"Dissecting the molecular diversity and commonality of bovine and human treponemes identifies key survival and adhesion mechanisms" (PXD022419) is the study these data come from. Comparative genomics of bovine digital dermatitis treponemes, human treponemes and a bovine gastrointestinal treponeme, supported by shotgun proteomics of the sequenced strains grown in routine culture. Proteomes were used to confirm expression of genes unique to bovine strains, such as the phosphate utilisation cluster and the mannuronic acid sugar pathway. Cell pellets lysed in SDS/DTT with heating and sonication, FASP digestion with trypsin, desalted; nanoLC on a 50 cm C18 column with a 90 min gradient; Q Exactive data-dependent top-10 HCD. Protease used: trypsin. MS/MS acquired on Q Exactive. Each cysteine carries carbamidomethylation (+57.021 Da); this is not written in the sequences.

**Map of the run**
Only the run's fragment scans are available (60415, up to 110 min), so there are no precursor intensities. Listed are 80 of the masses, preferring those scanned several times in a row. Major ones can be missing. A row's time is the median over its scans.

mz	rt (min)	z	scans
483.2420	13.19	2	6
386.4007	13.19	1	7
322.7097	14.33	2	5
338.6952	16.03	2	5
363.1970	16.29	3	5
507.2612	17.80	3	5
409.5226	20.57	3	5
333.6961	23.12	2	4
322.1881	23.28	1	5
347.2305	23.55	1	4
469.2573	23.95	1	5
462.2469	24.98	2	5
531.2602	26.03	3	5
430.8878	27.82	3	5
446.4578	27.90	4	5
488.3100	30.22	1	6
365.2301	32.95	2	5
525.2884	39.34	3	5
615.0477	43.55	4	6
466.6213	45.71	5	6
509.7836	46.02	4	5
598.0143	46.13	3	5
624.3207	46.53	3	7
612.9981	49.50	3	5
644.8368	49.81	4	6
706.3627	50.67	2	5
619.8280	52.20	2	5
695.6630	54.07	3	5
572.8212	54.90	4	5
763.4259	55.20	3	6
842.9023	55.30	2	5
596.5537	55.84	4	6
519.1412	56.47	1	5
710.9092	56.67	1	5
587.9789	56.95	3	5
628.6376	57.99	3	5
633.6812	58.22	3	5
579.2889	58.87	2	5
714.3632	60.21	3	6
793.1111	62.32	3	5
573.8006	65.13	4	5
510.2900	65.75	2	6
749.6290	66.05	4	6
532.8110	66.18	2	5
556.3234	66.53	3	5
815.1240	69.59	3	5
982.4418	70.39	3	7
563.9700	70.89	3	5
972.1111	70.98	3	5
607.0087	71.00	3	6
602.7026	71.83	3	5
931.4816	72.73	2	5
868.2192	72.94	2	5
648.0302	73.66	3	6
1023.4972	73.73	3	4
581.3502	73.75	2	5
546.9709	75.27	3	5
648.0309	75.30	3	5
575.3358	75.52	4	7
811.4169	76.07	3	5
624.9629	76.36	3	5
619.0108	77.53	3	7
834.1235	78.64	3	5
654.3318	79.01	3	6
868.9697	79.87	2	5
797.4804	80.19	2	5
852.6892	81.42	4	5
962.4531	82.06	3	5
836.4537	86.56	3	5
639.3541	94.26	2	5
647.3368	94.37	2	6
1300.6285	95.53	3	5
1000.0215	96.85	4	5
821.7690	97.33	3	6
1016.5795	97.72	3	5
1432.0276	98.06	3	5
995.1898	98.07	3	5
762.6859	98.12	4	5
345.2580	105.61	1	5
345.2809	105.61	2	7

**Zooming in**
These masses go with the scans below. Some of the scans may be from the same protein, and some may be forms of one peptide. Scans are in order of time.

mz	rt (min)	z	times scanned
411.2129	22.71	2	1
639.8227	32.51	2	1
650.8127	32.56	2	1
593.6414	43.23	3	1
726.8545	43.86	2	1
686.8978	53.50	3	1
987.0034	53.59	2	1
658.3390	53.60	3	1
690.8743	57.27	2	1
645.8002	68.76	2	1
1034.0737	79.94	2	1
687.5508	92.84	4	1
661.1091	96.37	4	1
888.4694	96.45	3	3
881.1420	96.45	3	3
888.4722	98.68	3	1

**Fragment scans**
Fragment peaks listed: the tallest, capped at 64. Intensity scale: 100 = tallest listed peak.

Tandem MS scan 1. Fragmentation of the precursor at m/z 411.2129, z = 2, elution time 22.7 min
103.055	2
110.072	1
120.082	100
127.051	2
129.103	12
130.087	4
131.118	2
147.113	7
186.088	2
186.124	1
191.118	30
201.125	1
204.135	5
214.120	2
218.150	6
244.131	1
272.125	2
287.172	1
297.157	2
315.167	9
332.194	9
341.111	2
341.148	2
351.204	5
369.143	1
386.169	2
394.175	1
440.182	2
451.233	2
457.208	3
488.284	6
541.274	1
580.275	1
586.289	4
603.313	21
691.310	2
Fragment matches: none made
Shortlist: not identified

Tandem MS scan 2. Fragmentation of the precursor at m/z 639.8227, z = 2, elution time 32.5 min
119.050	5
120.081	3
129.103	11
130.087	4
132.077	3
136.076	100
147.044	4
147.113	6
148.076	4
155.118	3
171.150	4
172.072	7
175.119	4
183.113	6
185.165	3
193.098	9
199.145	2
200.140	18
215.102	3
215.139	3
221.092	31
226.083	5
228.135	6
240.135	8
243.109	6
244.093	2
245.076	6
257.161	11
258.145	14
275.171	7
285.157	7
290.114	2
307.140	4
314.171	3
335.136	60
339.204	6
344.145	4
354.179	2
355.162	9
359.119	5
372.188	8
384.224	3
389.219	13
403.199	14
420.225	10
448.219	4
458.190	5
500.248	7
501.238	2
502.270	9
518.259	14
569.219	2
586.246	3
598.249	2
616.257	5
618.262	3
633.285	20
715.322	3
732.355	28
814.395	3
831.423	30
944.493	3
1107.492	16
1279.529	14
Fragment matches:
147.113 y1
275.171 y2
389.219 y3
518.259 y4
633.285 y5
732.355 y6
831.423 y7
221.092 b2
335.136 b3
448.219 b4
129.103 y1-18
130.087 y1-17
257.161 y2-18
258.145 y2-17
372.188 y3-17
500.248 y4-18
501.238 y4-17
616.257 y5-17
715.322 y6-17
814.395 y7-17
193.098 a2
307.140 a3
420.225 a4
171.150 internal VV-28
172.072 internal GN
199.145 internal VV
200.140 internal NI-28
215.102 internal VD
226.083 internal EN-18
228.135 internal NI
243.109 internal NQ
244.093 internal EN
245.076 internal DE
285.157 internal GNI
314.171 internal VVD
344.145 internal VDE
359.119 internal DEN
384.224 internal GNIV
458.190 internal VDEN
136.076 Imm-Y
Shortlist:
1) YGNIVVDENQK, 99%
From: NADPH-dependent glutamate synthase (sudA, A0A0B7GTF1, Treponema phagedenis)

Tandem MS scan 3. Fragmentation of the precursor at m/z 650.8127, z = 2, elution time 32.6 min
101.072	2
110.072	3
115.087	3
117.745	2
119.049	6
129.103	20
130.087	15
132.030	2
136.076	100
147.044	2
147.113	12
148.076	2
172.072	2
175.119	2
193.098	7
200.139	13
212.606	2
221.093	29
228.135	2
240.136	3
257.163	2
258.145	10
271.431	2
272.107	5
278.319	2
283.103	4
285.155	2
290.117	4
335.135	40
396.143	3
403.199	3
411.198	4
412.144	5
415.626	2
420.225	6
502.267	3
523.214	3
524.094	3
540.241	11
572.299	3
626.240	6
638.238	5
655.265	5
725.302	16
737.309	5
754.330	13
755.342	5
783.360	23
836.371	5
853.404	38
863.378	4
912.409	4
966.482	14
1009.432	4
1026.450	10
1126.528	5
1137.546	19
Relative to scan 2, the neutral mass is about 21.98 Da heavier. Shared peaks include scan 2's b2, b3 and y1. Moved by the same mass: that scan's y4 to 540.241, y5 to 655.265, y6 to 754.330, y7 to 853.404.
Fragment matches:
147.113 y1
540.241 y4
655.265 y5
754.330 y6
853.404 y7
966.482 y8
1137.546 y10
221.093 b2
335.135 b3
912.409 b8
1026.450 b9
129.103 y1-18
130.087 y1-17
257.163 y2-18
258.145 y2-17
523.214 y4-17
638.238 y5-17
737.309 y6-17
836.371 y7-17
1009.432 b9-17
193.098 a2
172.072 internal GN
200.139 internal NI-28
228.135 internal NI
285.155 internal GNI
101.072 Imm-Q
136.076 Imm-Y
Shortlist:
1) YGNIVVDENQK, carrying a sodium ion in place of a proton (+21.982 Da) at an undetermined site, 90%
From: NADPH-dependent glutamate synthase (sudA, A0A0B7GTF1, Treponema phagedenis)

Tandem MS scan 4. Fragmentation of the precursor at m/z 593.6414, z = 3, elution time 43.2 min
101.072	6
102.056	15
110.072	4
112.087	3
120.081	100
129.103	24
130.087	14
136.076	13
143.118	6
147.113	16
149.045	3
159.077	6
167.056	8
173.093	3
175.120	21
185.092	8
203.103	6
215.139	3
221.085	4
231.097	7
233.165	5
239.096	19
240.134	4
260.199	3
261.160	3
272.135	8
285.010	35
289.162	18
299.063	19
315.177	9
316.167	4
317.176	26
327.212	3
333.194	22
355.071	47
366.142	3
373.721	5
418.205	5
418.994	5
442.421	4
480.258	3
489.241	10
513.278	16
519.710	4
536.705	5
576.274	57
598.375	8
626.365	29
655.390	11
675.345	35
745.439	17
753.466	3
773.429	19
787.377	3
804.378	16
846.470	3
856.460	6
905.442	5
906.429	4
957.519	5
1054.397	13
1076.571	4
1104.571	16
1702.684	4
Fragment matches:
175.120 y1
289.162 y2
418.205 y3
489.241 y4
576.274 y5
675.345 y6
804.378 y7
905.442 y8
327.212 b3
513.278 b5
626.365 b6
773.429 b7
1104.571 b10
272.135 y2-17
856.460 b8-18
957.519 b9-18
143.118 a2
745.439 a7
1076.571 a10
159.077 internal SA
185.092 internal TT-18
203.103 internal TT
231.097 internal TE
233.165 internal LF-28
261.160 internal LF
102.056 Imm-E
112.087 Imm-R-17
120.081 Imm-F
Shortlist:
1) GIRGELFTTEVSAENR, 99%
From: DUF3276 family protein (FUT82_03600, A0A0B7GV56, Treponema phagedenis)

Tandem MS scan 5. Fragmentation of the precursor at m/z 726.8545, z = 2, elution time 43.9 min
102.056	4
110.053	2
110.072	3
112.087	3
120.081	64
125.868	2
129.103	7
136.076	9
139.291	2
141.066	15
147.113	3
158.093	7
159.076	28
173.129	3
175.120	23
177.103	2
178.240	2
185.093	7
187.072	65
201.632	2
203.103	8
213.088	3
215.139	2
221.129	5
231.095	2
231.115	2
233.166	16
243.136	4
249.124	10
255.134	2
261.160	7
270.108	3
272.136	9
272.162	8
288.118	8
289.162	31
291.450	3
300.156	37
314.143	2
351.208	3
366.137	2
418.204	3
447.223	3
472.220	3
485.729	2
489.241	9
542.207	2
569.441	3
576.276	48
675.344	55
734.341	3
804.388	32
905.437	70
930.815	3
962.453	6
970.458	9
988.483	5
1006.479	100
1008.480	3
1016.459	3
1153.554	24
Against scan 4, this peptide measures about 326.21 Da lighter. The peaks in common include scan 4's y1, y2, y3, y4, y5, y6, y7 and y8. Moved by the same mass: scan 4's b5 to 187.072 (b2 here), b6 to 300.156 (b3 here), b7 to 447.223 (b4 here).
Fragment matches:
175.120 y1
289.162 y2
418.204 y3
489.241 y4
576.276 y5
675.344 y6
804.388 y7
905.437 y8
1006.479 y9
1153.554 y10
187.072 b2
300.156 b3
447.223 b4
158.093 y1-17
272.136 y2-17
472.220 y4-17
988.483 y9-18
159.076 a2
272.162 a3
185.093 internal TT-18
203.103 internal TT
215.139 internal EL-28
221.129 internal FT-28
231.115 internal FT-18
233.166 internal LF-28
243.136 internal EL
249.124 internal FT
261.160 internal LF
270.108 internal SAE-18
288.118 internal SAE
102.056 Imm-E
112.087 Imm-R-17
120.081 Imm-F
Shortlist:
1) GELFTTEVSAENR, 99%
From: DUF3276 family protein (FUT82_03600, A0A0B7GV56, Treponema phagedenis)

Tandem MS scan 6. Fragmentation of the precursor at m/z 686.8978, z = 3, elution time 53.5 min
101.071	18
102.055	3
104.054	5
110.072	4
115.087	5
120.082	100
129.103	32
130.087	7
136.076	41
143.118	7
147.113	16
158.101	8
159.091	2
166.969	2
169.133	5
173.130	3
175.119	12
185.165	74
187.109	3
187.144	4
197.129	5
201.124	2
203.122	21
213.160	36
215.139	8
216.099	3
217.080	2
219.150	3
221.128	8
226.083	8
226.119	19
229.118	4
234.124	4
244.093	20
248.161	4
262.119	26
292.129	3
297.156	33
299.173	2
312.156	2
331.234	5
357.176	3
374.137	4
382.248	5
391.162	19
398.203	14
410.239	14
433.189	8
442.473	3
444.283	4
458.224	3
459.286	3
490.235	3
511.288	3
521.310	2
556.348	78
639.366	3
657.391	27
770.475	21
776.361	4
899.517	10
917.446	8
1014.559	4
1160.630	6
Fragment matches: none made
Shortlist: unidentified
Several fragments fit a peptide of similar m/z: IVFNEITPQAIK, charge 2, m/z 686.90; its peaks: y1 147.113, b2 213.160, y3 331.234, y5 556.348, y6 657.391, y7 770.475, y8 899.517, y10 1160.630

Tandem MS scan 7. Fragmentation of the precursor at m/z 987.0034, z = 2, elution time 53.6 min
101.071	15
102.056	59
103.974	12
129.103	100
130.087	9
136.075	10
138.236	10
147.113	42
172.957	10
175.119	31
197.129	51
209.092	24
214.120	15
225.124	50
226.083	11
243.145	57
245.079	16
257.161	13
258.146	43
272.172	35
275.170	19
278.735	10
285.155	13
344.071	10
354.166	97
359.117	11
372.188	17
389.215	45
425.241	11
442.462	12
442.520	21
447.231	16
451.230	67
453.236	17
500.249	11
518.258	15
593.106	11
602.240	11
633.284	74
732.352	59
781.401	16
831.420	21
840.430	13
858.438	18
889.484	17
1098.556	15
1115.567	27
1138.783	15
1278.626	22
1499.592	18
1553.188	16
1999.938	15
Against scan 2, the neutral mass is about 694.36 Da heavier. Recurring here: scan 2's y1, y2, y3, y4, y5, y6 and y7.
Fragment matches:
147.113 y1
275.170 y2
389.215 y3
518.258 y4
633.284 y5
732.352 y6
831.420 y7
1115.567 y10
1278.626 y11
225.124 b2
354.166 b3
453.236 b4
858.438 b7
129.103 y1-18
130.087 y1-17
257.161 y2-18
258.146 y2-17
372.188 y3-17
500.249 y4-18
1098.556 y10-17
840.430 b7-18
197.129 a2
425.241 a4
214.120 internal VN
243.145 internal NK
245.079 internal DE
285.155 internal GNI
359.117 internal DEN
101.071 Imm-Q
102.056 Imm-E
136.075 Imm-Y
Shortlist:
1) (pyro)-QLEVNKYGNIVVDENQK, 99%
From: NADPH-dependent glutamate synthase (sudA, A0A0B7GTF1, Treponema phagedenis)

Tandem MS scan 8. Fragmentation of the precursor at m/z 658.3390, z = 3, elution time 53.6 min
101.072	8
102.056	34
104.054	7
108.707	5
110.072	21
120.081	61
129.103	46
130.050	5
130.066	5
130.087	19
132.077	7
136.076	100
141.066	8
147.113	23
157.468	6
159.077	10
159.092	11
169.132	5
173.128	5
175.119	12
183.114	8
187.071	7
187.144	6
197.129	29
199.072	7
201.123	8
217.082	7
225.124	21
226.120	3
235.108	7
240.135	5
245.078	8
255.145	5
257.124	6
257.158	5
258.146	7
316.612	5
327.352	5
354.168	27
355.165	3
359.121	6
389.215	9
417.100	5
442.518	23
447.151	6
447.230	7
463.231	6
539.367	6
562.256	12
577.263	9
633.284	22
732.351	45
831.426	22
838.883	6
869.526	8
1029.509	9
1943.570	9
The same neutral mass as scan 7, at another charge and at about the same time. Recurring here: scan 7's b2, b3, y1, y3, y5, y6 and y7.
Fragment matches:
147.113 y1
389.215 y3
633.284 y5
732.351 y6
831.426 y7
225.124 b2
354.168 b3
1029.509 b9
129.103 y1-18
130.087 y1-17
258.146 y2-17
197.129 a2
217.082 internal DE-28
245.078 internal DE
359.121 internal DEN
463.231 internal NKYG
101.072 Imm-Q
102.056 Imm-E
136.076 Imm-Y
Shortlist:
1) (pyro)-QLEVNKYGNIVVDENQK, 99%
From: NADPH-dependent glutamate synthase (sudA, A0A0B7GTF1, Treponema phagedenis)

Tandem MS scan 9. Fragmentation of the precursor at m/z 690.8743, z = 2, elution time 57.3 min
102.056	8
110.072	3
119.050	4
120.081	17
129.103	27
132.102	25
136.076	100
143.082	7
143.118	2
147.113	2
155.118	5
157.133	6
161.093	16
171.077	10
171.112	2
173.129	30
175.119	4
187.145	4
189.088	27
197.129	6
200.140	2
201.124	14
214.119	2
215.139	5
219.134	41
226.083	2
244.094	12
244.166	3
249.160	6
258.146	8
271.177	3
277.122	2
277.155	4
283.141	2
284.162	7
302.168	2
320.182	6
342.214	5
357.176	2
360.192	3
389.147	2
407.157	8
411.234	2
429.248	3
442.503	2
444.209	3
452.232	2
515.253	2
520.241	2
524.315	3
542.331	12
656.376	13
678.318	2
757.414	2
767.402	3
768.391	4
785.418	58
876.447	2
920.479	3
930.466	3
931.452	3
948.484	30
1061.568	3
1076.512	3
Fragment matches:
132.102 y1
219.134 y2
320.182 y3
200.140 b2
271.177 b3
342.214 b4
429.248 b5
542.331 b6
656.376 b7
785.418 b8
948.484 b9
1061.568 b10
201.124 y2-18
411.234 b5-18
524.315 b6-18
767.402 b8-18
768.391 b8-17
930.466 b9-18
931.452 b9-17
143.082 internal AA
161.093 internal TS-28
171.077 internal TS-18
187.145 internal LT-28
189.088 internal TS
197.129 internal LT-18
214.119 internal AAA
215.139 internal LT
226.083 internal NE-18
244.094 internal NE
249.160 internal YL-28
277.155 internal YL
357.176 internal INE
389.147 internal NEY-18
407.157 internal NEY
444.209 internal SINE
520.241 internal INEY
102.056 Imm-E
136.076 Imm-Y
Shortlist:
1) KAAASINEYLTSI, 99%
From: NADPH-dependent glutamate synthase (sudA, A0A0B7GTF1, Treponema phagedenis)

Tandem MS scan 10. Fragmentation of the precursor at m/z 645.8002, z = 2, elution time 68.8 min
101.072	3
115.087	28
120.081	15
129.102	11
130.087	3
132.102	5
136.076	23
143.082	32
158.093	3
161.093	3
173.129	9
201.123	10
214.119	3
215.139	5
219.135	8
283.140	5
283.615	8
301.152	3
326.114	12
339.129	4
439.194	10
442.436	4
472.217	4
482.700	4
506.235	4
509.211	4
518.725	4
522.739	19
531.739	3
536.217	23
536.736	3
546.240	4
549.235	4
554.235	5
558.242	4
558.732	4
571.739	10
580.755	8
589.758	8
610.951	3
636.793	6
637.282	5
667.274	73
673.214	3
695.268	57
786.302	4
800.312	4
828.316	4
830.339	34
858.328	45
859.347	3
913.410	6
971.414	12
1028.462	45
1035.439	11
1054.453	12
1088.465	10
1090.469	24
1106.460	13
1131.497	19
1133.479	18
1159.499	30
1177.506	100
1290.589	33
Compared with scan 9, the neutral mass is about 90.15 Da lighter. Shared peaks include that scan's y1 and y2. Moved by the same mass: that scan's b8 to 695.268 (b7 here), b9 to 858.328 (b8 here), b10 to 971.414 (b9 here).
Fragment matches:
132.102 y1
219.135 y2
143.082 b2
214.119 b3
301.152 b4
695.268 b7
858.328 b8
971.414 b9
1159.499 b11
201.123 y2-18
859.347 y7-18
1131.497 y10-17
283.140 b4-18
1054.453 b10-18
115.087 a2
667.274 a7
830.339 a8
636.793 precursor-18(2+)
637.282 precursor-17(2+)
1290.589 precursor
136.076 Imm-Y
Shortlist:
1) AAASINEYLTSI plus a calcium ion in place of two protons (+37.947 Da), site not determined, 90%
From: NADPH-dependent glutamate synthase (sudA, A0A0B7GTF1, Treponema phagedenis)

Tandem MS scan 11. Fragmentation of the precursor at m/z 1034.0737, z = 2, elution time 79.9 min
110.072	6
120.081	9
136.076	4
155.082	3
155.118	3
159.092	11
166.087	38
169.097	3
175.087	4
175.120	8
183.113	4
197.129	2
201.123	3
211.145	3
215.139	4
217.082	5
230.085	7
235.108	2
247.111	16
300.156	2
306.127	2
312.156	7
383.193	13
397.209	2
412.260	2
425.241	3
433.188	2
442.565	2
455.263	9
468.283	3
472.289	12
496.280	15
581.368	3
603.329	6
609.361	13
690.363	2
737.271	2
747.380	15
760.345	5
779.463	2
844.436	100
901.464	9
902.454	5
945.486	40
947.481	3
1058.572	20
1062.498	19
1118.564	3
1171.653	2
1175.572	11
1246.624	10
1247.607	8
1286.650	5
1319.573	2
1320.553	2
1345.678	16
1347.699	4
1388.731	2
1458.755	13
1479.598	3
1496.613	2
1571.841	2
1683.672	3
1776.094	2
Fragment matches:
175.120 y1
603.329 y5
1062.498 y10
1175.572 y11
1246.624 y12
1345.678 y13
1458.755 y14
1571.841 y15
211.145 b2
425.241 b4
496.280 b5
609.361 b6
468.283 a5
581.368 a6
300.156 internal DAI
312.156 internal PVD
383.193 internal PVDA
Shortlist:
1) IPVDAIIVALGNSSNPLMSR, 99%
From: NADPH-dependent glutamate synthase (sudA, A0A0B7GTF1, Treponema phagedenis)
Another precursor seems to contribute: VM(ox)WCFYEHPAIDFTDIITPGSMPSLR, charge 3, m/z 1033.82; its peaks: b2 247.111, b3 433.188, y4 472.289, y6 690.363, y7 747.380, y8 844.436, y9 945.486, y10 1058.572, y11 1171.653

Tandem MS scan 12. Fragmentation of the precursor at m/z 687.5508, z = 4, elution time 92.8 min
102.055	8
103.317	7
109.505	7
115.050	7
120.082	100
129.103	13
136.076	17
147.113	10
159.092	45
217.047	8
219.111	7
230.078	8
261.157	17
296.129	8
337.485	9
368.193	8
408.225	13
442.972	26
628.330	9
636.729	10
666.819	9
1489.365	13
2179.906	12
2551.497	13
Fragment matches: none made
Shortlist: not identified

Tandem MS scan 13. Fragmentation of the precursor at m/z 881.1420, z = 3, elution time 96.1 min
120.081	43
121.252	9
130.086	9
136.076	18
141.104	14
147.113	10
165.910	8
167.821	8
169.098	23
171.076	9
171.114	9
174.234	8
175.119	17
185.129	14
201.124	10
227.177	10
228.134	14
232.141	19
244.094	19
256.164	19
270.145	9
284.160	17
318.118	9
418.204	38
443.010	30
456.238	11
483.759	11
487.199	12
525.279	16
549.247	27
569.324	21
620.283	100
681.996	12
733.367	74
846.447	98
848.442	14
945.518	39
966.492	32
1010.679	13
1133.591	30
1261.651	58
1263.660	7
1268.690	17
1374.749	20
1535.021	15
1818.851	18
Fragment matches:
175.119 y1
232.141 y2
418.204 y4
549.247 y5
620.283 y6
733.367 y7
846.447 y8
945.518 y9
1133.591 y11
1261.651 y13
1374.749 y14
569.324 b6
171.076 b2-18
284.160 b3-18
141.104 internal PA-28
169.098 internal PA
171.114 internal AV
185.129 internal LA
201.124 internal SL
227.177 internal IL
244.094 internal GEG
525.279 internal PAVWA
Shortlist:
1) TSLPAVWAGGDIVLGASTVILAMGEGR, 90%
From: NADPH-dependent glutamate synthase (sudA, A0A0B7GTF1, Treponema phagedenis)

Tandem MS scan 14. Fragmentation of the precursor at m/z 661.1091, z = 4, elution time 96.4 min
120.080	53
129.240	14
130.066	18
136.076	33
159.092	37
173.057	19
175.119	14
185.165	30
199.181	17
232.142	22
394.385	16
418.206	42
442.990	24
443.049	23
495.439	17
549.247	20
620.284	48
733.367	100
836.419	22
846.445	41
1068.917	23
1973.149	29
Same neutral mass as scan 13, in a different charge state and at about the same time. The peaks in common include scan 13's y1, y2, y4, y5, y6, y7 and y8.
Fragment matches:
175.119 y1
232.142 y2
418.206 y4
549.247 y5
620.284 y6
733.367 y7
846.445 y8
173.057 internal GD
159.092 Imm-W
Shortlist:
1) TSLPAVWAGGDIVLGASTVILAMGEGR, 90%
From: NADPH-dependent glutamate synthase (sudA, A0A0B7GTF1, Treponema phagedenis)

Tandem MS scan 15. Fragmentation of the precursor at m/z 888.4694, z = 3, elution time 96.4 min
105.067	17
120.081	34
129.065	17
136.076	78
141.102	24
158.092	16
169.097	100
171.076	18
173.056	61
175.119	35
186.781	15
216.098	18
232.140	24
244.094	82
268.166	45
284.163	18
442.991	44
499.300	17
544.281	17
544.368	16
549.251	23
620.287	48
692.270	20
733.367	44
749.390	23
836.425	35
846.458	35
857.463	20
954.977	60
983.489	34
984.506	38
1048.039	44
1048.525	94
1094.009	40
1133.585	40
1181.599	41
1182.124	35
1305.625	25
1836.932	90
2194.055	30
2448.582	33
Fragment matches:
175.119 y1
232.140 y2
549.251 y5
620.287 y6
733.367 y7
846.458 y8
1133.585 y11
954.977 y20(2+)
1048.039 y21(2+)
1181.599 y24(2+)
158.092 y1-17
171.076 b2-18
284.163 b3-18
216.098 internal GAS
244.094 internal GEG
268.166 internal PAV
Shortlist:
1) TSLPAVWAGGDIVLGASTVILAMGEGR plus a sodium ion in place of a proton (+21.982 Da), site not determined, 40%
2) something else, 60%
From: NADPH-dependent glutamate synthase (sudA, A0A0B7GTF1, Treponema phagedenis), if the peptide is right

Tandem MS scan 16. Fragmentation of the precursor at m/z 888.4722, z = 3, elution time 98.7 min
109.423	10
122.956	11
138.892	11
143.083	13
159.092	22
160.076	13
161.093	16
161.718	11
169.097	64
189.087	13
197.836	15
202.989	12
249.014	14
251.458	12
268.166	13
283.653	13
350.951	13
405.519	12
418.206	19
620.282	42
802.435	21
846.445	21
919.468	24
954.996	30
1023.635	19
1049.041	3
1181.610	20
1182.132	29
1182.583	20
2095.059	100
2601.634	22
Fragment matches:
418.206 y4
620.282 y6
846.445 y8
919.468 y19(2+)
954.996 y20(2+)
2095.059 y21
1181.610 y24(2+)
189.087 b2
161.093 a2
169.097 internal PA
268.166 internal PAV
159.092 Imm-W
Shortlist:
1) TSLPAVWAGGDIVLGASTVILAMGEGR and a sodium ion in place of a proton (+21.982 Da), position not fixed by the fragments, 40%
2) something else, 60%
From: NADPH-dependent glutamate synthase (sudA, A0A0B7GTF1, Treponema phagedenis), if the peptide is right

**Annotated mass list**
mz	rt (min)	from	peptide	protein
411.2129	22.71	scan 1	unassigned	-
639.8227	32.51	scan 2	YGNIVVDENQK	sudA
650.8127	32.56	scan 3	YGNIVVDENQK + a sodium ion in place of a proton (+21.982 Da) (site open)	sudA
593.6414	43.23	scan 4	GIRGELFTTEVSAENR	DUF3276 family protein (A0A0B7GV56)
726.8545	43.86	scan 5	GELFTTEVSAENR	DUF3276 family protein (A0A0B7GV56)
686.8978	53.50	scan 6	unassigned	-
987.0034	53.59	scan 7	(pyro)-QLEVNKYGNIVVDENQK	sudA
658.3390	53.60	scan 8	(pyro)-QLEVNKYGNIVVDENQK	sudA
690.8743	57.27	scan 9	KAAASINEYLTSI	sudA
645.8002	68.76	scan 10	AAASINEYLTSI + a calcium ion in place of two protons (+37.947 Da) (site open)	sudA
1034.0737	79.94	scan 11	IPVDAIIVALGNSSNPLMSR	sudA
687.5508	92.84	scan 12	unassigned	-
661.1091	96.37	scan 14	TSLPAVWAGGDIVLGASTVILAMGEGR	sudA
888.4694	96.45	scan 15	TSLPAVWAGGDIVLGASTVILAMGEGR + a sodium ion in place of a proton (+21.982 Da) (site open) (only a guess)	sudA, if the peptide is right
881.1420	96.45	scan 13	TSLPAVWAGGDIVLGASTVILAMGEGR	sudA
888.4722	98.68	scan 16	TSLPAVWAGGDIVLGASTVILAMGEGR with a sodium ion in place of a proton (+21.982 Da) (unlocalised) (only a guess)	sudA, if the peptide is right

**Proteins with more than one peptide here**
- Scans 2, 3, 7, 8, 9, 10, 11, 13 and 14: 6 peptides of NADPH-dependent glutamate synthase (sudA, A0A0B7GTF1, Treponema phagedenis). These scans cover residues 421-440 and 444-500 of its 500 residues. Scans 15 and 16 may belong here too.
- Scans 4 and 5: 2 peptides of DUF3276 family protein (FUT82_03600, A0A0B7GV56, Treponema phagedenis). These scans cover residues 2-17 of its 123 residues.